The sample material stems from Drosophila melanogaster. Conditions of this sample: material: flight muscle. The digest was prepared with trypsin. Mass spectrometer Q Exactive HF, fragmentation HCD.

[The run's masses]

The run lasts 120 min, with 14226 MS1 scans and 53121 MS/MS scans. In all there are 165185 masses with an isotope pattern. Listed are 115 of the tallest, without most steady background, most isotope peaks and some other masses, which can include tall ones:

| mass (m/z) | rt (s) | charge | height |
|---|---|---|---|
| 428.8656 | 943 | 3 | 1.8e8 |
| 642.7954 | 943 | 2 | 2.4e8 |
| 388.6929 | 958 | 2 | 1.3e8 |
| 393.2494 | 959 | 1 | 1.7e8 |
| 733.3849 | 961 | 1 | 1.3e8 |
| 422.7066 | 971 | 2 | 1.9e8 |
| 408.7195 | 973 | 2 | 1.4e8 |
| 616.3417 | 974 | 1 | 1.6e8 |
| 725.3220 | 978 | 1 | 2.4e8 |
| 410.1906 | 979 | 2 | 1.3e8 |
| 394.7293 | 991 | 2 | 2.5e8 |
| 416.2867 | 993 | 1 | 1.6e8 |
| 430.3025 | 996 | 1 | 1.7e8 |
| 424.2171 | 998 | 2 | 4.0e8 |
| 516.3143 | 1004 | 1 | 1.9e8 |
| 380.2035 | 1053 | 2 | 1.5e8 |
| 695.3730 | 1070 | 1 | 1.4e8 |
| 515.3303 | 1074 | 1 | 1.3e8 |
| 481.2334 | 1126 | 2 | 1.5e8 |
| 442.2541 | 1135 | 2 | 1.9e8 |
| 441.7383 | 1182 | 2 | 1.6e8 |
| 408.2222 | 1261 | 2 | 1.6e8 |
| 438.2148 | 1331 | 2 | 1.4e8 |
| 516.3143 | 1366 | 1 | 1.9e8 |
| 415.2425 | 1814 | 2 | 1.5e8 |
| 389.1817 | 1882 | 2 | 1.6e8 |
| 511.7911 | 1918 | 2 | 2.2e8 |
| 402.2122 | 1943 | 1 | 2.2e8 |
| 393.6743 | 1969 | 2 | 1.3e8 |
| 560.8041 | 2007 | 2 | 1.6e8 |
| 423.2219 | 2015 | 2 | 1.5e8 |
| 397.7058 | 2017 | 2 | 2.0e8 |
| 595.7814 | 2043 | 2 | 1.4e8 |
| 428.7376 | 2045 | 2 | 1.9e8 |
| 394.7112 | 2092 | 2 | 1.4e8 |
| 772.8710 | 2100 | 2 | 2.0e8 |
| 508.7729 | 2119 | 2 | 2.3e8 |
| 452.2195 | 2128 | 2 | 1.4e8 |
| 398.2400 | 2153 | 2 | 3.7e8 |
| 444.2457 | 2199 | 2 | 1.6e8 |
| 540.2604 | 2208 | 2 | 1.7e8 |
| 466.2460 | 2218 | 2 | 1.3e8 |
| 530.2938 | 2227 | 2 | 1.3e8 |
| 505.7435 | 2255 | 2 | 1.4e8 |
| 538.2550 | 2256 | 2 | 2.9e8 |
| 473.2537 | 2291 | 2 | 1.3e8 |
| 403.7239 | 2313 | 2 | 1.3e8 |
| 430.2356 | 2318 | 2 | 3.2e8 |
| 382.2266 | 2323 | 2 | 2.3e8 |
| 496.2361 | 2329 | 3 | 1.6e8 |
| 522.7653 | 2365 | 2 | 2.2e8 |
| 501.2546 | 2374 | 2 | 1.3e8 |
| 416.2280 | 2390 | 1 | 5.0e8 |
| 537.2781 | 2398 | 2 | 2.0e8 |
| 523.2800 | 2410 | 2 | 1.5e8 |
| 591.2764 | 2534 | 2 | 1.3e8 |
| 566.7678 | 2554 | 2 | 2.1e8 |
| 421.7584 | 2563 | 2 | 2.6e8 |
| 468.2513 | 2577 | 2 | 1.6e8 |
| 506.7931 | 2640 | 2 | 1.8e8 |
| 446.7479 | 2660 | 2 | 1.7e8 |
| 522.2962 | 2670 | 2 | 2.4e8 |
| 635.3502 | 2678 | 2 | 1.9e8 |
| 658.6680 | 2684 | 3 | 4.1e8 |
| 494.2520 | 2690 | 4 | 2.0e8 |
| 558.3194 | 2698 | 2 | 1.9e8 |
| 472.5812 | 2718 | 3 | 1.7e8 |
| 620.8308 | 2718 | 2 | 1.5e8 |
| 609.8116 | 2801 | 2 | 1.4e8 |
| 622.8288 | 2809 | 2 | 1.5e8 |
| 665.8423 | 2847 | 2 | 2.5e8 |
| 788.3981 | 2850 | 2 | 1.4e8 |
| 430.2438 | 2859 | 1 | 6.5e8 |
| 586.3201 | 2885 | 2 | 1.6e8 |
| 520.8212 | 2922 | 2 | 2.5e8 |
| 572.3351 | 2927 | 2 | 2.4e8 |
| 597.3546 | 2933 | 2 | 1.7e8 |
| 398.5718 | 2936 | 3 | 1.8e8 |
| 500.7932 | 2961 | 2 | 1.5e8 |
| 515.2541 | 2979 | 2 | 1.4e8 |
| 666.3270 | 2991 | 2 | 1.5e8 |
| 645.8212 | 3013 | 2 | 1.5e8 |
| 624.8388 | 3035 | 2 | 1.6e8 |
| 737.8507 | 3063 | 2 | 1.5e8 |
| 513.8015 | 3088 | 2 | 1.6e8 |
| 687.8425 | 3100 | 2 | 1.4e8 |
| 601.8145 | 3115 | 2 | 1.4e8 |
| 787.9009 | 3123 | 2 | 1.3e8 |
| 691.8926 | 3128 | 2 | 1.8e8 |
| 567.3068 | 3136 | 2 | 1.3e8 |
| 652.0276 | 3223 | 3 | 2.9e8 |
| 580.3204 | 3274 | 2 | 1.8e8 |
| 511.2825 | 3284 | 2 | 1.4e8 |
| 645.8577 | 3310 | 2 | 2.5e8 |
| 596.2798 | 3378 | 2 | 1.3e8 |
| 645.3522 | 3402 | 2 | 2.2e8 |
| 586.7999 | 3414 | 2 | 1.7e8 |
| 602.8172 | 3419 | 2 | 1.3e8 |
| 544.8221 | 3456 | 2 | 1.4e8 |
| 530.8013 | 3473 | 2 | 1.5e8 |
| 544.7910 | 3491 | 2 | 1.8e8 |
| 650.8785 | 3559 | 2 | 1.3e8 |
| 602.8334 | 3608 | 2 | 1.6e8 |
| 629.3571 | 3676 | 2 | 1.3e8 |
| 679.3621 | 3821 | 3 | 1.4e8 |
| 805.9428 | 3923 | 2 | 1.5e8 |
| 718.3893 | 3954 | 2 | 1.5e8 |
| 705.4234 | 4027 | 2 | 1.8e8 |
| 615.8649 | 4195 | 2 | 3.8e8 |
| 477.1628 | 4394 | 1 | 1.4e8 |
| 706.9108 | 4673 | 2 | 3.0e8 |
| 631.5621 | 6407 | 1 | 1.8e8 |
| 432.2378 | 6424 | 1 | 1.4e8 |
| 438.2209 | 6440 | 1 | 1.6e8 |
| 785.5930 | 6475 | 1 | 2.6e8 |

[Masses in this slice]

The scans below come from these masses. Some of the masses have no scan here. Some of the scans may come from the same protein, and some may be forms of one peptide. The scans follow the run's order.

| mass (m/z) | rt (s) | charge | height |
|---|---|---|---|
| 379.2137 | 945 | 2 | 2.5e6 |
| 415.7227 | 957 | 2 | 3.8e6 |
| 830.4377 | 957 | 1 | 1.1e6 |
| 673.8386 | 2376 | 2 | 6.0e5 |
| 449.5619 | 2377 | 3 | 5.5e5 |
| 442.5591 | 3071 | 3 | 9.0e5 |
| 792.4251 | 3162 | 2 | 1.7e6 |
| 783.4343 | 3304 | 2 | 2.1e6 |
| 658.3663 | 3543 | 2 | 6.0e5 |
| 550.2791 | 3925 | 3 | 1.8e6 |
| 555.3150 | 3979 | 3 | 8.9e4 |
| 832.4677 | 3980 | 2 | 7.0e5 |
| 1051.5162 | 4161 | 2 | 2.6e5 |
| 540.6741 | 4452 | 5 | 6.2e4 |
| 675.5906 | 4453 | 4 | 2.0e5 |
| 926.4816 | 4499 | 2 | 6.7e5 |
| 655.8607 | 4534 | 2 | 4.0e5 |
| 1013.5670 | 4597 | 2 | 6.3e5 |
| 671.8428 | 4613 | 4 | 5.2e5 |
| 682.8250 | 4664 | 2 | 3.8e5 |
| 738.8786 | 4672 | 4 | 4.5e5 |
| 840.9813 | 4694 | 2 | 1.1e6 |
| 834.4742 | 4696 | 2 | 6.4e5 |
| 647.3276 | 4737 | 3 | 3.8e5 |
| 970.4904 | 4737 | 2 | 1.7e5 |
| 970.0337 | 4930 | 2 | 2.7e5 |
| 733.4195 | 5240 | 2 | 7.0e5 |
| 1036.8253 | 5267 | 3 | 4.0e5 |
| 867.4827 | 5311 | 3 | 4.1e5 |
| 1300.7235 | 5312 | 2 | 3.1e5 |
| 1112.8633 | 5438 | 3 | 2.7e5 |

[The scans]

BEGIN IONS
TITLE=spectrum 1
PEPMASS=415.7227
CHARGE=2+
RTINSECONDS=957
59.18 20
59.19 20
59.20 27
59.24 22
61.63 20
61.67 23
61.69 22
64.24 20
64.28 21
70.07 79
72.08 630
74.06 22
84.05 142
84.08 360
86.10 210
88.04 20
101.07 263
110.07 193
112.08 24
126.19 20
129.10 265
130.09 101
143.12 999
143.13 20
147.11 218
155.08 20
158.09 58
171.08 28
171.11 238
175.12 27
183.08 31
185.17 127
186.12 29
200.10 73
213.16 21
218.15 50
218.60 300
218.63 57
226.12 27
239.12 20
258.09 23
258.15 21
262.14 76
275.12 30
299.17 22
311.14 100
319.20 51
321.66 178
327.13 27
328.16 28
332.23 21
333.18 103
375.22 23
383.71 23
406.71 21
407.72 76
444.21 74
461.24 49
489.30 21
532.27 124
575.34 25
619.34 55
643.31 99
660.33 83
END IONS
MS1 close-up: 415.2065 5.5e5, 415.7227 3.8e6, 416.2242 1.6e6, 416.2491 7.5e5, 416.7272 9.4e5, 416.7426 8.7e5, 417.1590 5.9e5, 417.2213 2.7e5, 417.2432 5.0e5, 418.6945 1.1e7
Explained peaks:
ion	m/z
imm V	72.08
imm Q-NH3	84.05
imm K-NH3	84.08
imm D	88.04
imm Q	101.07
y1-H2O	129.10
y1-NH3	130.09
a2	143.12
y1	147.11
b2	171.11
int. QA	200.10
y2	262.14
b3	299.17
y6-H2O++	321.66
int. QAQ	328.16
y3	333.18
y4-NH3	444.21
y4	461.24
y5	532.27
y6-NH3	643.31
y6	660.33
Assignment: AVQAQADK
Confidence: 0.99
From: Methionine--tRNA ligase, cytoplasmic (MetRS, A1ZBE9)

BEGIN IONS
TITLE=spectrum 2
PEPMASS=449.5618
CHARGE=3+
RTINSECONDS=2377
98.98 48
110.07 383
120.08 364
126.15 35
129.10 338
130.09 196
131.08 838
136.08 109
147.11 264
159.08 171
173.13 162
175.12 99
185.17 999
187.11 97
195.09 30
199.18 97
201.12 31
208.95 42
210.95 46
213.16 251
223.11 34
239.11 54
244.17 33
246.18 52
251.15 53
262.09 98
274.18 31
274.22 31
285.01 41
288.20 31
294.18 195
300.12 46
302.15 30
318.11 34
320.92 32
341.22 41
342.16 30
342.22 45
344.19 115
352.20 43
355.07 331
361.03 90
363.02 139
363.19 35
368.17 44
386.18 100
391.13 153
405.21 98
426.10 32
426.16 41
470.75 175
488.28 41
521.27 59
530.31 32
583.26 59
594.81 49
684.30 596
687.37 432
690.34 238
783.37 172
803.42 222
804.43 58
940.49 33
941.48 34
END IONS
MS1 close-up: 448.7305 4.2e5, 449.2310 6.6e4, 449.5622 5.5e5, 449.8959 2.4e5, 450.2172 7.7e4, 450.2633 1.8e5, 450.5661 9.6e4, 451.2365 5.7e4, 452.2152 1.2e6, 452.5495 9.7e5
Explained peaks:
ion	m/z
imm H	110.07
imm F	120.08
y1-H2O	129.10
y1-NH3	130.09
a2	131.08
y1	147.11
b2	159.08
y2	246.18
int. THL	352.20
int. FTH-H2O	368.17
int. FTH	386.18
y8++	470.75
y4	488.28
y9++	521.27
y10++	594.81
y6	690.34
y7	803.42
y8	940.49
Assignment: SAFTHLSDNQVK
Confidence: 0.99
From: Exportin-1 (emb, Q9TVM2)

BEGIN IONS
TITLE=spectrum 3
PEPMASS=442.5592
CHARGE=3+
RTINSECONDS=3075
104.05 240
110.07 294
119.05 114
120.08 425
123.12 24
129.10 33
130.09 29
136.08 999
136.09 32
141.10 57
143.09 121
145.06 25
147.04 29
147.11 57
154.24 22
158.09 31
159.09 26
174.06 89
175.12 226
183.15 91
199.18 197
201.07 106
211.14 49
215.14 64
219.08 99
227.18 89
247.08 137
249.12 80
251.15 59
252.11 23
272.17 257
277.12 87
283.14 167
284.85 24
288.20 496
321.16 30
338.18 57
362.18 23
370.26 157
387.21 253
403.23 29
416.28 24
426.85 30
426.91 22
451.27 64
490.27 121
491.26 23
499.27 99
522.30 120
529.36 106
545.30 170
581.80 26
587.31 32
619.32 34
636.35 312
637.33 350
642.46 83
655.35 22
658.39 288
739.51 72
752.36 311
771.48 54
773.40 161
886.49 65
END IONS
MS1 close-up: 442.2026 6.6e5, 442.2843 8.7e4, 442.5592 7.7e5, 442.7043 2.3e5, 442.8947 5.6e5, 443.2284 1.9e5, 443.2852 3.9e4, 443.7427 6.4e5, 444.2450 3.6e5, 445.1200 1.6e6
Explained peaks:
ion	m/z
imm H	110.07
imm F	120.08
imm Y	136.08
y1-NH3	158.09
y1	175.12
int. FE-CO	249.12
int. LH	251.15
int. HN	252.11
int. FE	277.12
a2	283.14
y2-NH3	321.16
y2	338.18
y6++	387.21
y3	451.27
y8-H2O++	499.27
y4	522.30
y9++	581.80
y5-NH3	619.32
y5	636.35
y6	773.40
y7	886.49
Assignment: YFELHNAIYR
Confidence: 0.99
From: Methionine--tRNA ligase, cytoplasmic (MetRS, A1ZBE9)

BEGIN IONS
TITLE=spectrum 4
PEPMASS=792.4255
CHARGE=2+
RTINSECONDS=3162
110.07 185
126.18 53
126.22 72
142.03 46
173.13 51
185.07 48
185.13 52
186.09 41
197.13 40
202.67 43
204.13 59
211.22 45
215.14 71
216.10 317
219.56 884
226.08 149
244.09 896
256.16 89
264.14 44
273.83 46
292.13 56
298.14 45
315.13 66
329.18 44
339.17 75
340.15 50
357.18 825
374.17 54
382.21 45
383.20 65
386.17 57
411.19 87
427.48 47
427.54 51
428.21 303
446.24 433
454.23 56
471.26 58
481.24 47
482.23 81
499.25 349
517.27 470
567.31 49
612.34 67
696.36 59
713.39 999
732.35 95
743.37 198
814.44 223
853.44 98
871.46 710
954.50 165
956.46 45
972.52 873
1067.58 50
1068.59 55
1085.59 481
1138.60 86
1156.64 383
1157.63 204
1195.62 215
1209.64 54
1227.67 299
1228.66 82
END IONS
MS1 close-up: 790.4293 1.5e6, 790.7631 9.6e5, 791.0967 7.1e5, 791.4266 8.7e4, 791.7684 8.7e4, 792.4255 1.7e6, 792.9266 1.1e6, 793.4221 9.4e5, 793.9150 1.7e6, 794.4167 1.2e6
Explained peaks:
ion	m/z
int. LA	185.13
int. GQ	186.09
int. PV	197.13
y2	204.13
int. LT	215.14
a2	216.10
b2-H2O	226.08
b2	244.09
int. LAA	256.16
a3	329.18
b3-H2O	339.17
b3-NH3	340.15
b3	357.18
int. PVAGG	382.21
b4-NH3	411.19
b4	428.21
y5	446.24
a5	471.26
b5-H2O	481.24
b5-NH3	482.23
b5	499.25
y6	517.27
b6	612.34
b7-NH3	696.36
b7	713.39
y9	814.44
b9-H2O	853.44
b9	871.46
y11-H2O	954.50
y11	972.52
b11	1067.58
y12-NH3	1068.59
y12	1085.59
b12	1138.60
y13	1156.64
b13	1195.62
y14-H2O	1209.64
y14	1227.67
Assignment: NELAALTGTPVAGGQGK
Confidence: 0.99
From: Methionine--tRNA ligase, cytoplasmic (MetRS, A1ZBE9)

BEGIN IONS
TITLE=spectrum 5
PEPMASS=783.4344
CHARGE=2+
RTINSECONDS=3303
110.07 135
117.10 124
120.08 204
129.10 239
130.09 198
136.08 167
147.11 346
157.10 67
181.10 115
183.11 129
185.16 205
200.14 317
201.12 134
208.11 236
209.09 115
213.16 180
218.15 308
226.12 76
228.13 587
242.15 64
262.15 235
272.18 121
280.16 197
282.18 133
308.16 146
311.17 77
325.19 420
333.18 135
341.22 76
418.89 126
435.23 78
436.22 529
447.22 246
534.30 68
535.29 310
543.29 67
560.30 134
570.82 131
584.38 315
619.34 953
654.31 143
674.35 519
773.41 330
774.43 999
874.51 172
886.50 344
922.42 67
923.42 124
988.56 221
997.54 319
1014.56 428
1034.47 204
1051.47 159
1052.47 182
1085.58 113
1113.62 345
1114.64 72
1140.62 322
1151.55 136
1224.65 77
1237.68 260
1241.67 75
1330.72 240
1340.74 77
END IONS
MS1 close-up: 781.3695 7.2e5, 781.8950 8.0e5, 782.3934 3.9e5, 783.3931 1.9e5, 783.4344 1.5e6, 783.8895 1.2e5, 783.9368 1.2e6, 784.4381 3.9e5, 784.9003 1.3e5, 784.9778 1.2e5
Explained peaks:
ion	m/z
y1-H2O	129.10
y1-NH3	130.09
y1	147.11
int. LV-CO	185.16
y2-H2O	200.14
y2-NH3	201.12
b2-H2O	208.11
b2-NH3	209.09
int. LV	213.16
y2	218.15
b2	226.12
int. VQ	228.13
b3-NH3	308.16
b3	325.19
y3	333.18
int. VQL	341.22
b4-H2O	435.23
b4-NH3	436.22
y4	447.22
b5-H2O	534.30
b5-NH3	535.29
y5	560.30
y6	674.35
y7	773.41
precursor-H2O++	774.43
b8-H2O	874.51
y8	886.50
b9-H2O	988.56
y9-NH3	997.54
y9	1014.56
y10	1113.62
y11-NH3	1224.65
y11	1241.67
b12-H2O	1330.72
y12	1340.74
Assignment: QPVQVQLVNLNDAK
Confidence: 0.99
From: Methionine--tRNA ligase, cytoplasmic (MetRS, A1ZBE9)
Another precursor seems to contribute: AGLSPPSDASVPQIVK, 2+, precursor 783.43. Ions: b3 242.15, y5 584.38, y11 1140.62, y12 1237.68

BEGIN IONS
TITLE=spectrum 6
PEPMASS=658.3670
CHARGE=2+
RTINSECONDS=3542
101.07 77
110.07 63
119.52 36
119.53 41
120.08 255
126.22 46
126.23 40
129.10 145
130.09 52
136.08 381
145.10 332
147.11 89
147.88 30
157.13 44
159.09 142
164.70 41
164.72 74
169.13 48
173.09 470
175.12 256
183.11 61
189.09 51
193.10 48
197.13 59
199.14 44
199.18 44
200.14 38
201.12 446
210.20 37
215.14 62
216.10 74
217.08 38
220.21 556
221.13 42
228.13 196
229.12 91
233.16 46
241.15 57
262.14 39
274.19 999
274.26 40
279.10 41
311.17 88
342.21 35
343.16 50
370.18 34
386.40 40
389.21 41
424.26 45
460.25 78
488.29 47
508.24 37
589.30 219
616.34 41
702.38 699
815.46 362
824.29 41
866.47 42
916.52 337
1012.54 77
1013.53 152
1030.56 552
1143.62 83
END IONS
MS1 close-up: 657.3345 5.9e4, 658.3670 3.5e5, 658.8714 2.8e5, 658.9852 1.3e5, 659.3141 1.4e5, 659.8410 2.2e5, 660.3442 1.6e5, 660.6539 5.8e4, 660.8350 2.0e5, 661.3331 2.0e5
Explained peaks:
ion	m/z
a2	145.10
b2	173.09
y1	175.12
int. TI-H2O	197.13
int. IN-CO	200.14
int. TI	215.14
int. NT	216.10
int. IN	228.13
y2	274.19
y4	460.25
y5	589.30
y6	702.38
y7	815.46
y8	916.52
y9-H2O	1012.54
y9-NH3	1013.53
y9	1030.56
Assignment: TAINTILEADVR
Confidence: 0.99
From: ATP-binding cassette sub-family F member 1 (Dmel\CG1703, Q9VYW4)

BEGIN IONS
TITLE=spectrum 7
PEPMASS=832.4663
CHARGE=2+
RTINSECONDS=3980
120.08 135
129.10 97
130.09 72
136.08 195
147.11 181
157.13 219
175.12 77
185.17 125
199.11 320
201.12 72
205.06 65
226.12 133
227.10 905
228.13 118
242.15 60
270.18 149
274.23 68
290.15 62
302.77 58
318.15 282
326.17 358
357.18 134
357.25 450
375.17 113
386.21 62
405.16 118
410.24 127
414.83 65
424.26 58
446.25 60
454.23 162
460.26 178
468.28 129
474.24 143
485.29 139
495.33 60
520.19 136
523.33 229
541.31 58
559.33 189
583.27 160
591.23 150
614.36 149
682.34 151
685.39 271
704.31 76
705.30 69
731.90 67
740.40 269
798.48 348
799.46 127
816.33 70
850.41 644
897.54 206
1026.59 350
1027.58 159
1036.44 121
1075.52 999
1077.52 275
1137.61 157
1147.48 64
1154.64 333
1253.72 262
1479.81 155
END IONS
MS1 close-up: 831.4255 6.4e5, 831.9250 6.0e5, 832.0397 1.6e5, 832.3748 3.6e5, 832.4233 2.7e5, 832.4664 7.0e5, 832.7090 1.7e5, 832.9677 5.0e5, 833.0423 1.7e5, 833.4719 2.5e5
Explained peaks:
ion	m/z
y1-H2O	129.10
y1-NH3	130.09
y1	147.11
a2	157.13
int. PEV	326.17
int. EVQ	357.18
y3	357.25
int. PEVQ	454.23
y4-NH3	468.28
int. PEVQE	583.27
y5	614.36
int. PEVQEV	682.34
y6	685.39
y13-NH3++	731.90
y13++	740.40
y7	798.48
y8	897.54
y9	1026.59
y10-NH3	1137.61
y10	1154.64
y11	1253.72
y13	1479.81
Assignment: ALPEVQEVLAEQPLK
Confidence: 0.99
From: Methionine--tRNA ligase, cytoplasmic (MetRS, A1ZBE9)

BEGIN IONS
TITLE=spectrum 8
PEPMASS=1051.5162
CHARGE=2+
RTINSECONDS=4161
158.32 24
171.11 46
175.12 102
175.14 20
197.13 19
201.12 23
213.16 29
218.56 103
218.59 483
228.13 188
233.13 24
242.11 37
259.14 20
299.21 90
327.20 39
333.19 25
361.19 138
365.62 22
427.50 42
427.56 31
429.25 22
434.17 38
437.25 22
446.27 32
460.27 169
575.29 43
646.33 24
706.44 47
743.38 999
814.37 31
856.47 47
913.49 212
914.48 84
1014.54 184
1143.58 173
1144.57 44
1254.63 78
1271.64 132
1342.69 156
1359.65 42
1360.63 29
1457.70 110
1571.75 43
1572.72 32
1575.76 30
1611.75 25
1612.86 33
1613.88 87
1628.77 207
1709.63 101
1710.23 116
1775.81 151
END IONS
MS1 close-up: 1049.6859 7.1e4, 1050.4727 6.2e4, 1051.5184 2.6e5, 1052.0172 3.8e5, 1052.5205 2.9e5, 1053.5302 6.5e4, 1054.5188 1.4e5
Explained peaks:
ion	m/z
b2	171.11
y1	175.12
b3	228.13
a4	299.21
b4	327.20
y2	361.19
int. FGND	434.17
y3	460.27
y4	575.29
y5	646.33
y6	743.38
b9-NH3	814.37
y7	856.47
y8	913.49
y9	1014.54
y10	1143.58
y11	1271.64
b14	1359.65
y13	1457.70
y14	1571.75
y15-NH3	1611.75
y15	1628.77
Assignment: GIGVFGNDAQETGIPADVWR
Confidence: 0.99
From: Methionine--tRNA ligase, cytoplasmic (MetRS, A1ZBE9)

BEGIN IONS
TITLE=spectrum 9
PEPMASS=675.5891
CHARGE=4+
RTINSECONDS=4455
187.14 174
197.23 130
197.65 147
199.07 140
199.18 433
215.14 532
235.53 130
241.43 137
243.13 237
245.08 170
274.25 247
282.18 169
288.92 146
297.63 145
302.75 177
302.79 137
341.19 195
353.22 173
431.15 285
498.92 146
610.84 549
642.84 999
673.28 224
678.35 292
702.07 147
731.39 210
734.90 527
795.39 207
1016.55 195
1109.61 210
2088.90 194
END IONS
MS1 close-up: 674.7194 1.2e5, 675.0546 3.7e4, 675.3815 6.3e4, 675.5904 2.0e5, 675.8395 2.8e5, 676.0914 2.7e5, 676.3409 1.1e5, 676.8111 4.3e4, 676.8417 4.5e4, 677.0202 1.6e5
Explained peaks:
ion	m/z
b2	245.08
int. LAP	282.18
y3	341.19
int. LAPA	353.22
b3	431.15
y12-CH4SO++	610.84
y12++	642.84
b5	673.28
y13++	678.35
y7-CH4SO	731.39
y14++	734.90
y7	795.39
Assignment: DEWLEWSATLLAPALAHHM(ox)AVGHK
Confidence: 0.90
From: Methionine--tRNA ligase, cytoplasmic (MetRS, A1ZBE9)

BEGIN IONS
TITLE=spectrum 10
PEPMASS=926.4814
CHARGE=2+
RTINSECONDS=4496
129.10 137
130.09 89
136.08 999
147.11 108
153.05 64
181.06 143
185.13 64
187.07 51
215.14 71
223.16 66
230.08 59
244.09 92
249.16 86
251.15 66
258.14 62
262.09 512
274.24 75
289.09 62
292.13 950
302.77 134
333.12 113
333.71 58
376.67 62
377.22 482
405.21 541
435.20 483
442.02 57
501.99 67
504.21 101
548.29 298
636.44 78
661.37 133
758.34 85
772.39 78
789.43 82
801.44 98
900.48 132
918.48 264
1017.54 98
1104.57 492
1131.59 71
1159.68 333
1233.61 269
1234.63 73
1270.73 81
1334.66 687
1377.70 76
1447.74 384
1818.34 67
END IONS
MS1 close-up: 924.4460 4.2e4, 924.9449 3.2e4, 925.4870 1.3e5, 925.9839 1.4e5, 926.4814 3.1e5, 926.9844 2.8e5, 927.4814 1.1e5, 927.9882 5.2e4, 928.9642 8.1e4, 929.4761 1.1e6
Explained peaks:
ion	m/z
y1-H2O	129.10
y1-NH3	130.09
imm Y	136.08
y1	147.11
int. IT	215.14
y2-NH3	258.14
b3	292.13
a4	377.22
b4	405.21
y3	435.20
y4	548.29
y5	661.37
y6-NH3	772.39
y6	789.43
y7	918.48
y8	1017.54
y9	1104.57
y10	1233.61
y11	1334.66
y12	1447.74
Assignment: AGYIITESVEQLLC(cam)QK
Confidence: 0.99
From: Methionine--tRNA ligase, cytoplasmic (MetRS, A1ZBE9)

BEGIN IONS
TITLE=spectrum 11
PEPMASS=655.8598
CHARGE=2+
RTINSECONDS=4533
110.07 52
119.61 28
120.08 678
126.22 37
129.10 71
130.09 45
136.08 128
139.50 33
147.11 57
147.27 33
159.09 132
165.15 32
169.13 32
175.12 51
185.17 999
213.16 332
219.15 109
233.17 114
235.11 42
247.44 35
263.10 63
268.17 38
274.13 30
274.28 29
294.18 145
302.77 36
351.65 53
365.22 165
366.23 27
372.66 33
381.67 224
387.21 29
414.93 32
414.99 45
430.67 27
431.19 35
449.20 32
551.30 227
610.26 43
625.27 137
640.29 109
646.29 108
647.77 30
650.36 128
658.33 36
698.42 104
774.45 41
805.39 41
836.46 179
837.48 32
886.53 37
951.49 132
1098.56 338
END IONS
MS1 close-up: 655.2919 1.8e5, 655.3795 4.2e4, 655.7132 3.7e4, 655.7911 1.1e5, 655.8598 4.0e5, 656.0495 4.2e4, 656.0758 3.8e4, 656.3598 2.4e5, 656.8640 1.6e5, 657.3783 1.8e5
Explained peaks:
ion	m/z
imm F	120.08
y1-H2O	129.10
y1-NH3	130.09
y1	147.11
imm W	159.09
a2	185.17
b2	213.16
int. FD-CO	235.11
int. FD	263.10
y2	294.18
y3	365.22
int. VFDS	449.20
y4	551.30
y5	650.36
y7	836.46
y8	951.49
y9	1098.56
Assignment: LVFDSVVWAFK
Confidence: 0.99
From: Exportin-1 (emb, Q9TVM2)

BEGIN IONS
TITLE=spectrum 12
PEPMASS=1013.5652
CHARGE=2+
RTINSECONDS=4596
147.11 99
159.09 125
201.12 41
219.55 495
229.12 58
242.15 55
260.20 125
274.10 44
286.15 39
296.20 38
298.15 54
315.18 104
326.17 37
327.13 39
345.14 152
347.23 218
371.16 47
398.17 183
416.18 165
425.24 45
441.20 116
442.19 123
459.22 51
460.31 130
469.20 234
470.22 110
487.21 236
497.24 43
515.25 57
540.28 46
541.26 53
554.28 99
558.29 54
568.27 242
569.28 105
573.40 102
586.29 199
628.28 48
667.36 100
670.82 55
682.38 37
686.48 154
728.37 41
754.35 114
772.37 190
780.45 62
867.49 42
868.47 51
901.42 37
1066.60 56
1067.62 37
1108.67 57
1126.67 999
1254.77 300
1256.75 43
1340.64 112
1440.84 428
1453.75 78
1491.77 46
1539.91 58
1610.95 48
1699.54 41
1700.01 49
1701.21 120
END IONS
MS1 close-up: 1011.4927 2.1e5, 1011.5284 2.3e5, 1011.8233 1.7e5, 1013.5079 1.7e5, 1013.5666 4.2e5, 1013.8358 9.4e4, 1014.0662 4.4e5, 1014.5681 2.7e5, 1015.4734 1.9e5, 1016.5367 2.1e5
Explained peaks:
ion	m/z
y1	147.11
imm W	159.09
int. LS	201.12
int. EV	229.12
int. AAV	242.15
y2	260.20
int. TGD	274.10
int. WK	315.18
int. PEV	326.17
b4-H2O	327.13
b4	345.14
y3	347.23
b5-H2O	398.17
b5	416.18
int. PEVD	441.20
a6	459.22
y4	460.31
b6-H2O	469.20
b6	487.21
int. PEVDI	554.28
b7-H2O	568.27
y5	573.40
b7	586.29
int. PEVDIL	667.36
b13++	670.82
y6	686.48
b8-H2O	754.35
b8	772.37
y10-H2O	1108.67
y10	1126.67
y11	1254.77
b13	1340.64
y12	1440.84
b14	1453.75
y13	1539.91
y14	1610.95
Assignment: ATGDAAVWKPEVDILLSLK
Confidence: 0.99
From: Methionine--tRNA ligase, cytoplasmic (MetRS, A1ZBE9)

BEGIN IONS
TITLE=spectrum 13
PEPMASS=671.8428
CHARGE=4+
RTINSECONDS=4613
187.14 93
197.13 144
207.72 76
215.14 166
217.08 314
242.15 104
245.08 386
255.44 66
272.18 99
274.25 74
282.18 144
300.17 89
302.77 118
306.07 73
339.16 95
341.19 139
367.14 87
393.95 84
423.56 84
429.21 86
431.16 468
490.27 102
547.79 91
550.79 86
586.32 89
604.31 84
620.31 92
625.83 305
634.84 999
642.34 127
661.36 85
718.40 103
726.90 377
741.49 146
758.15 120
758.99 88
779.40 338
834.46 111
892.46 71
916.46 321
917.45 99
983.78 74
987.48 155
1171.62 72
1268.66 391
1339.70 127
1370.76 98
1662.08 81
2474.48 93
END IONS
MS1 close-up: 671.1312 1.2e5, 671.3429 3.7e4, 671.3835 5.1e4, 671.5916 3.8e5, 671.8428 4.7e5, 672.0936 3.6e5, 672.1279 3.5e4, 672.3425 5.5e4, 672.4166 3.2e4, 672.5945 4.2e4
Explained peaks:
ion	m/z
int. TL-CO	187.14
int. TL-H2O	197.13
int. TL	215.14
a2	217.08
b2	245.08
int. WL-CO	272.18
int. LAP	282.18
int. WL	300.17
y3	341.19
y12+++	423.56
int. EWL	429.21
b3	431.16
y10++	550.79
y11++	586.32
y12++	634.84
y6	642.34
y14++	726.90
y7	779.40
y8	916.46
y9	987.48
y11	1171.62
y12	1268.66
y13	1339.70
Assignment: DEWLEWSATLLAPALAHHMAVGHK picked at isotope +1
Confidence: 0.99
From: Methionine--tRNA ligase, cytoplasmic (MetRS, A1ZBE9)

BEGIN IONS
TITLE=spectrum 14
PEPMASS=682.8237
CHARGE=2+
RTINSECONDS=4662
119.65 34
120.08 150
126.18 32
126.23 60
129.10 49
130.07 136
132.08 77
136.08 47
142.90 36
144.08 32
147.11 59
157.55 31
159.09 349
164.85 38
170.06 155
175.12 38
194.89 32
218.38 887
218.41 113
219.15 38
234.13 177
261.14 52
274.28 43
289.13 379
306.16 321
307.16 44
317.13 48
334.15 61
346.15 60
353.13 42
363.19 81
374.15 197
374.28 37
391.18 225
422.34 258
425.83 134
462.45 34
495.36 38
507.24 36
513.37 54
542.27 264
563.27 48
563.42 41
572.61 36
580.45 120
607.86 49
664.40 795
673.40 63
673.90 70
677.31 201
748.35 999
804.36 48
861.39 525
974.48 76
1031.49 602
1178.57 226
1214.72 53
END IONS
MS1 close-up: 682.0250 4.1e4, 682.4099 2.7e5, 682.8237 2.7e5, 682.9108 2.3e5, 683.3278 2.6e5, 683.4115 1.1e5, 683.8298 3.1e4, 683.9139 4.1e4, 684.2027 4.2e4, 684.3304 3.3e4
Explained peaks:
ion	m/z
imm F	120.08
imm Y	136.08
imm W	159.09
y1	175.12
a2	306.16
b2	334.15
b3	391.18
y9-H2O++	507.24
y4	542.27
y6	804.36
y7	861.39
y8	974.48
y9	1031.49
y10	1178.57
Assignment: WFGIGFDYFGR
Confidence: 0.99
From: Methionine--tRNA ligase, cytoplasmic (MetRS, A1ZBE9)

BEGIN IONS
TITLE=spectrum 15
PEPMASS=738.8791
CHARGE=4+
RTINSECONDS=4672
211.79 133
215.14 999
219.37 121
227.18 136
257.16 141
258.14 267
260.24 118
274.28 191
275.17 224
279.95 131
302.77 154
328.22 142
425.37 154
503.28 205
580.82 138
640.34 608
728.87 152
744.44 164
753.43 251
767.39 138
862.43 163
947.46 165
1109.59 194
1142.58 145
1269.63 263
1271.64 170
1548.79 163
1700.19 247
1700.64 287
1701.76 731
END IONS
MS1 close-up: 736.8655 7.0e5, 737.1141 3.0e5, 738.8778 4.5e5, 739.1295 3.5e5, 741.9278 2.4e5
Explained peaks:
ion	m/z
b2	215.14
int. LL	227.18
y2-H2O	257.16
y2-NH3	258.14
y2	275.17
b3	328.22
y4	503.28
y5	640.34
y6	753.43
y9	1109.59
y10	1269.63
Assignment: TLLIVSHDQSFLDNVC(cam)NEIIHLDQK picked at isotope +1
Confidence: 0.80
Other candidates: none of these [0.20]
From: ATP-binding cassette sub-family F member 1 (Dmel\CG1703, Q9VYW4), if the peptide is right

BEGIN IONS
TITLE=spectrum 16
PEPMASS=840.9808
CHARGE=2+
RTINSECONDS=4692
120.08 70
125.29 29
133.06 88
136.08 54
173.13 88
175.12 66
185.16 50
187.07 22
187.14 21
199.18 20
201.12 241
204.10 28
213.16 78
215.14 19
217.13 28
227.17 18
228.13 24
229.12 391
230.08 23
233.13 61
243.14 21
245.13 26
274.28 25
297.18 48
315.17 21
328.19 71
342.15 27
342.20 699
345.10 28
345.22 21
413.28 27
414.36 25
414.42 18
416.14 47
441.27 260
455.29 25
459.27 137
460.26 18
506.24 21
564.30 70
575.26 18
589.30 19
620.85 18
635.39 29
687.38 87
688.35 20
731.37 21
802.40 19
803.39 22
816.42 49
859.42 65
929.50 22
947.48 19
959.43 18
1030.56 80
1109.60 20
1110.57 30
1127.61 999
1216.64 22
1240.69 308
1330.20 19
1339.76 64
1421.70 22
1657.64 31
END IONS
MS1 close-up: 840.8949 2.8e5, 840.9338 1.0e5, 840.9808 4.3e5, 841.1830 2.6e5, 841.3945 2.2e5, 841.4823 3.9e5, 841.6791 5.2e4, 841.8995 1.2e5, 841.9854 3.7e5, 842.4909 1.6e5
Explained peaks:
ion	m/z
y1	175.12
int. LV-CO	185.16
int. TL-CO	187.14
a2	201.12
int. LV	213.16
int. TL	215.14
b2	229.12
int. DN	230.08
int. LE	243.14
b3	342.20
y3	345.22
a4	413.28
b4	441.27
y4	459.27
y10++	564.30
y11++	620.85
y6	687.38
y7	816.42
y8	929.50
y9	1030.56
y10-H2O	1109.60
y10-NH3	1110.57
y10	1127.61
y11	1240.69
y12	1339.76
Assignment: DLLVLPTLELDNGLR
Confidence: 0.99
From: Methionine--tRNA ligase, cytoplasmic (MetRS, A1ZBE9)

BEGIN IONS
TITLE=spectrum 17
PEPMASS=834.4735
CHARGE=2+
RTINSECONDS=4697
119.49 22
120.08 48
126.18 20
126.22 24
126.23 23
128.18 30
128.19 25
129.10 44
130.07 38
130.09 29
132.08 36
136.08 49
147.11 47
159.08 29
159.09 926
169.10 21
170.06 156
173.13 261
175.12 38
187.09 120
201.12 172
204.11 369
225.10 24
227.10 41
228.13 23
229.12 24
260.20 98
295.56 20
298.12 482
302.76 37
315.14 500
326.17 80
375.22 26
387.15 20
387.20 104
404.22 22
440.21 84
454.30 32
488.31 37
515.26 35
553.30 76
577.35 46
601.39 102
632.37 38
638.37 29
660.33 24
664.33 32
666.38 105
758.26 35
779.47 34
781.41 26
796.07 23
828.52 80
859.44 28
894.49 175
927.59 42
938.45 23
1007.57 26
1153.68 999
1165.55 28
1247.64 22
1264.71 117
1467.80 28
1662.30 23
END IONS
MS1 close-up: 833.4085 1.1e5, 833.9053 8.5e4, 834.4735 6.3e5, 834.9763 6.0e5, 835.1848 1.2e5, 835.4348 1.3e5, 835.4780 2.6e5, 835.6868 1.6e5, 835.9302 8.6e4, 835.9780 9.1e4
Explained peaks:
ion	m/z
y1-H2O	129.10
y1-NH3	130.09
y1	147.11
imm W	159.09
a2	173.13
b2	201.12
int. PE	227.10
int. NI	228.13
int. EV	229.12
y2	260.20
int. WQ	315.14
int. PEV	326.17
y3	375.22
b3	387.20
int. PEVN	440.21
int. NILL	454.30
y4	488.31
b4	515.26
int. PEVNI	553.30
y10++	577.35
y5	601.39
y11-H2O++	632.37
int. PEVNIL	666.38
y7	828.52
y8	927.59
y10	1153.68
y11-NH3	1264.71
Assignment: TVWQPEVNILLDLK
Confidence: 0.99
From: Methionine--tRNA ligase, cytoplasmic (MetRS, A1ZBE9)

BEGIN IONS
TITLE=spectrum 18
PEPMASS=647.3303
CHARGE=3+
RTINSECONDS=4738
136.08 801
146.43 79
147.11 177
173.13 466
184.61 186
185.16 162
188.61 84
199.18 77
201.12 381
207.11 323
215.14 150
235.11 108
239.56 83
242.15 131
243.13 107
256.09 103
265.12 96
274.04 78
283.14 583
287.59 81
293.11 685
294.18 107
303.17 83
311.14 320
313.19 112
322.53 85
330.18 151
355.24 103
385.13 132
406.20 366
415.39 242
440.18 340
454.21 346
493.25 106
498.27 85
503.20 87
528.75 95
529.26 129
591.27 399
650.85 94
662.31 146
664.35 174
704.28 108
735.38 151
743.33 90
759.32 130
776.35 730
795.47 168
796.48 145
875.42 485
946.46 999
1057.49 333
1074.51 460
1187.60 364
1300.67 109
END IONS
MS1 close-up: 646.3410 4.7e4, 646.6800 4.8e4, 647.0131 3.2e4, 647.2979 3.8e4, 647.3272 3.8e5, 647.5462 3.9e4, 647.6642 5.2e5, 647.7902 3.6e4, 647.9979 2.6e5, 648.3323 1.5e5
Explained peaks:
ion	m/z
imm Y	136.08
y1	147.11
a2	173.13
b2	201.12
int. SF-CO	207.11
int. EL-CO	215.14
int. SF	235.11
int. LQ	242.15
int. EL	243.13
int. YE-CO	265.12
int. FY-CO	283.14
int. YE	293.11
y2	294.18
int. FY	311.14
int. LQA	313.19
b3-H2O	330.18
int. LLQ	355.24
int. YEL	406.20
int. FYE	440.18
y3	454.21
b4-H2O	493.25
y4	591.27
y11++	650.85
y5	662.31
y6-NH3	759.32
y6	776.35
y7	875.42
y8	946.46
y9-NH3	1057.49
y9	1074.51
y10	1187.60
y11	1300.67
Assignment: LSFYELLQAVNAHC(cam)FK
Confidence: 0.99
From: Exportin-1 (emb, Q9TVM2)

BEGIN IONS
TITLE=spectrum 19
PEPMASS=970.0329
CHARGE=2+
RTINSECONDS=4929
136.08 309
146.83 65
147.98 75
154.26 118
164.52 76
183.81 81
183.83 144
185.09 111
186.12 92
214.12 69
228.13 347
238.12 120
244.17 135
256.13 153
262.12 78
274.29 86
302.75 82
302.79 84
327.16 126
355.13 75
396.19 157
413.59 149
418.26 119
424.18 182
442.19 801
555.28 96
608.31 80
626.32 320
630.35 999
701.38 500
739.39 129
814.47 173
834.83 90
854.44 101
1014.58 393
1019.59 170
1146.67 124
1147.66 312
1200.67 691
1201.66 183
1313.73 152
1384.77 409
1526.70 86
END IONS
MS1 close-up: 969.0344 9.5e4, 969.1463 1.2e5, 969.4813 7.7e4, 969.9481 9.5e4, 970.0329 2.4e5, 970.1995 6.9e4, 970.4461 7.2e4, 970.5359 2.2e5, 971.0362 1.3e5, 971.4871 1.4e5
Explained peaks:
ion	m/z
b2	185.09
a3	228.13
b3-H2O	238.12
b3	256.13
b4	327.16
y4	418.26
b5-H2O	424.18
b5	442.19
b6	555.28
b7-H2O	608.31
b7	626.32
y6	630.35
y7	701.38
b8	739.39
y8	814.47
y10	1014.58
y11	1200.67
y12	1313.73
y13	1384.77
Assignment: PSAADIAIWSLLAPDGTLK
Confidence: 0.99
From: Methionine--tRNA ligase, cytoplasmic (MetRS, A1ZBE9)

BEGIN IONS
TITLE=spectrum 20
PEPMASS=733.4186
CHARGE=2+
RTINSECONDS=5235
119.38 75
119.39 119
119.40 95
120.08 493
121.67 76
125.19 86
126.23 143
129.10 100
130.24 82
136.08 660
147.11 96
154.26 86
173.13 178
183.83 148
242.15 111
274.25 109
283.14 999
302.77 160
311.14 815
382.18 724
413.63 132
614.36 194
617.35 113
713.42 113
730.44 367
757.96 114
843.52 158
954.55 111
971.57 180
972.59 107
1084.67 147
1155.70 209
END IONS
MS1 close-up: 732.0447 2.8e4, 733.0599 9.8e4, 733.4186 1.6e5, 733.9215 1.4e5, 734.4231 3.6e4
Explained peaks:
ion	m/z
imm F	120.08
y1-H2O	129.10
imm Y	136.08
y1	147.11
int. LQ	242.15
a2	283.14
b2	311.14
b3	382.18
y5	617.35
y6	730.44
y7	843.52
y8-NH3	954.55
y8	971.57
y9	1084.67
y10	1155.70
Assignment: FYALQILEEVIK
Confidence: 0.99
From: Exportin-1 (emb, Q9TVM2)

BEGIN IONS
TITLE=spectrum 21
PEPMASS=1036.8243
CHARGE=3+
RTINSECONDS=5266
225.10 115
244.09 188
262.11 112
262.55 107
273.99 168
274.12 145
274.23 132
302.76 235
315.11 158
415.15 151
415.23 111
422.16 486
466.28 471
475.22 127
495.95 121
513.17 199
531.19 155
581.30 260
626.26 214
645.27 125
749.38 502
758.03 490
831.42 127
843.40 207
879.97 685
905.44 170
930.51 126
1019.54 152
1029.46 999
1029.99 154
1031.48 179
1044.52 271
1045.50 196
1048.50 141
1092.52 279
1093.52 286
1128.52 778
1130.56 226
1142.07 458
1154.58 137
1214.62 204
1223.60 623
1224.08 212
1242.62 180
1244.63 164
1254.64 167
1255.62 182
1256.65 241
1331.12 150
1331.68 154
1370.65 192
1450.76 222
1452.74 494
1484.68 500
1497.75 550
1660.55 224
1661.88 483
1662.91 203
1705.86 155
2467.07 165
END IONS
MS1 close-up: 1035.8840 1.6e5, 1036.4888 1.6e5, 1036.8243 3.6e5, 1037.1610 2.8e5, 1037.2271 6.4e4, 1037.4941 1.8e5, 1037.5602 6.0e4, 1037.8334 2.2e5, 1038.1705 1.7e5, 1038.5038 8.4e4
Explained peaks:
ion	m/z
y3	466.28
b5-H2O	531.19
y4	581.30
y6	843.40
y15-NH3++	905.44
y8	1029.46
y18++	1092.52
y9	1128.52
y19++	1142.07
y20++	1223.60
y11	1370.65
y12	1484.68
Assignment: ETGC(cam)TLYVIEDQTINEIVGEFDDYRK picked at isotope +1
Confidence: 0.90
From: ATP-binding cassette sub-family F member 1 (Dmel\CG1703, Q9VYW4)

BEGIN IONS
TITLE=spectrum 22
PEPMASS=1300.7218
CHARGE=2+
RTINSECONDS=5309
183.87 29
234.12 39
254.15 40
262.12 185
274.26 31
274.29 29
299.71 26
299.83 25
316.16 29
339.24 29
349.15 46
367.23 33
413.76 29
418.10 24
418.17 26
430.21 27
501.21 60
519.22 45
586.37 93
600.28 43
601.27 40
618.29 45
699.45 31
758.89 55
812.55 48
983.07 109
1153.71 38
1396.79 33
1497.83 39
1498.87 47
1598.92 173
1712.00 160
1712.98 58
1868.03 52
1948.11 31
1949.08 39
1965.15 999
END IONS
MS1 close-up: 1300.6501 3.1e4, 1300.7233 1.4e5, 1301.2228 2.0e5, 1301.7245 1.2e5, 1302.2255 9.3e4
Explained peaks:
ion	m/z
a2	234.12
int. VPG	254.15
b2	262.12
b3	349.15
int. PGVI	367.23
b4-H2O	418.17
b5-H2O	519.22
y5	586.37
b6-H2O	618.29
y6	699.45
y7	812.55
y18++	983.07
y10	1153.71
y12	1396.79
y13	1497.83
y14	1598.92
y15	1712.00
y18-NH3	1948.11
y18	1965.15
Assignment: NFSSTVPGVITTQDELVLLALINR
Confidence: 0.90
From: Methionine--tRNA ligase, cytoplasmic (MetRS, A1ZBE9)

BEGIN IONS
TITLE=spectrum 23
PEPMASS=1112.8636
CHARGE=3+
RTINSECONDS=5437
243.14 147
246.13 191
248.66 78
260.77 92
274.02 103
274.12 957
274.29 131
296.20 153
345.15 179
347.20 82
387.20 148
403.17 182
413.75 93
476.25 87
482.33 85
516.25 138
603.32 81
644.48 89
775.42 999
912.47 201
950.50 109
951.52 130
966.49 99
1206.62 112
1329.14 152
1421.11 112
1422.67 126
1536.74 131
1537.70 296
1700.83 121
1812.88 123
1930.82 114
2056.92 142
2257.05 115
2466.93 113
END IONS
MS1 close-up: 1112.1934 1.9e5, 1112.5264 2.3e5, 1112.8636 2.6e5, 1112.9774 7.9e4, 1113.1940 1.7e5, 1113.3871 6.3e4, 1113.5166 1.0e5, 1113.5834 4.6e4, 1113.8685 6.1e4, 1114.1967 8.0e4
Explained peaks:
ion	m/z
int. LE	243.14
a2	246.13
b2	274.12
b3	387.20
int. C(cam)LE	403.17
b4	516.25
y7	775.42
y8	912.47
y10	1206.62
y12	1422.67
y13	1536.74
y15	1812.88
y17	2056.92
Assignment: IC(cam)LEYWNSLVEDLYNSEFFHPTLESTK picked at isotope +2
Confidence: 0.80
Other candidates: IC(cam)LEYWN(deam)SLVEDLYNSEFFHPTLESTK picked at isotope +1 [0.05]; none of these [0.15]
The extra dalton could be deamidation or an isotope peak.
From: Exportin-1 (emb, Q9TVM2)

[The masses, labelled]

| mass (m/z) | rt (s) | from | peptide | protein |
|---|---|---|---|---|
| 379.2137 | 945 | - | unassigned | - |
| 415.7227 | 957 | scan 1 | AVQAQADK | MetRS |
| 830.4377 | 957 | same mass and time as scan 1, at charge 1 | AVQAQADK | MetRS |
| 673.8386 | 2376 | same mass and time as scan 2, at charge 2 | SAFTHLSDNQVK | emb |
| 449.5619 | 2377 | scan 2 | SAFTHLSDNQVK | emb |
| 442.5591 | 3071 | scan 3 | YFELHNAIYR | MetRS |
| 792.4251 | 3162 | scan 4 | NELAALTGTPVAGGQGK | MetRS |
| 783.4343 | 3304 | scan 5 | QPVQVQLVNLNDAK | MetRS |
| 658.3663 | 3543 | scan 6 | TAINTILEADVR | ATP-binding cassette sub-family F member 1 (Q9VYW4) |
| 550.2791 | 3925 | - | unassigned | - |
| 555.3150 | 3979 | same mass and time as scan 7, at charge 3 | ALPEVQEVLAEQPLK | MetRS |
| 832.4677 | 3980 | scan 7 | ALPEVQEVLAEQPLK | MetRS |
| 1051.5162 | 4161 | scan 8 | GIGVFGNDAQETGIPADVWR | MetRS |
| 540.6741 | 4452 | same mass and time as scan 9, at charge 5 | DEWLEWSATLLAPALAHHM(ox)AVGHK | MetRS |
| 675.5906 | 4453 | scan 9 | DEWLEWSATLLAPALAHHM(ox)AVGHK | MetRS |
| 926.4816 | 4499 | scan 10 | AGYIITESVEQLLC(cam)QK | MetRS |
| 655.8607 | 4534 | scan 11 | LVFDSVVWAFK | emb |
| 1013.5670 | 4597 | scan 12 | ATGDAAVWKPEVDILLSLK | MetRS |
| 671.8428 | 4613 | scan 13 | DEWLEWSATLLAPALAHHMAVGHK picked at isotope +1 | MetRS |
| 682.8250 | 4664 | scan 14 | WFGIGFDYFGR | MetRS |
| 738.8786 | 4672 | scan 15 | TLLIVSHDQSFLDNVC(cam)NEIIHLDQK picked at isotope +1 (uncertain) | ATP-binding cassette sub-family F member 1 (Q9VYW4), if the peptide is right |
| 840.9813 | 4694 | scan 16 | DLLVLPTLELDNGLR | MetRS |
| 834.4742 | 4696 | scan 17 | TVWQPEVNILLDLK | MetRS |
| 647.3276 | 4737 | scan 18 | LSFYELLQAVNAHC(cam)FK | emb |
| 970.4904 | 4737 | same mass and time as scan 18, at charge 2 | LSFYELLQAVNAHC(cam)FK | emb |
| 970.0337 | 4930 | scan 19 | PSAADIAIWSLLAPDGTLK | MetRS |
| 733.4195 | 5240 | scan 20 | FYALQILEEVIK | emb |
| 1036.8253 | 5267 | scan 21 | ETGC(cam)TLYVIEDQTINEIVGEFDDYRK picked at isotope +1 | ATP-binding cassette sub-family F member 1 (Q9VYW4) |
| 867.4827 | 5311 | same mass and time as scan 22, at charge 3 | NFSSTVPGVITTQDELVLLALINR | MetRS |
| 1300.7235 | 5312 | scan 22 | NFSSTVPGVITTQDELVLLALINR | MetRS |
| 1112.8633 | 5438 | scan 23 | IC(cam)LEYWNSLVEDLYNSEFFHPTLESTK picked at isotope +2 (uncertain) | emb |

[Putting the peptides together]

- Scans 1, 3, 4, 5, 7, 8, 9, 10, 12, 13, 14, 16, 17, 19 and 22: 14 peptides of Methionine--tRNA ligase, cytoplasmic (MetRS, A1ZBE9). These scans cover residues 24-37, 40-54, 74-97, 128-146, 163-177, 326-346, 366-381, 591-610, 656-679, 831-838, 917-930 and 982-1017 of its 1022 residues.
- Scans 2, 11, 18, 20 and 23: 5 peptides of Exportin-1 (emb, Q9TVM2). These scans cover residues 74-85, 364-390, 839-854, 866-876 and 975-986 of its 1063 residues.
- Scans 6 and 21: 2 peptides of ATP-binding cassette sub-family F member 1 (Dmel\CG1703, Q9VYW4). These scans cover residues 423-434 and 853-878 of its 901 residues. Scan 15 may belong here too.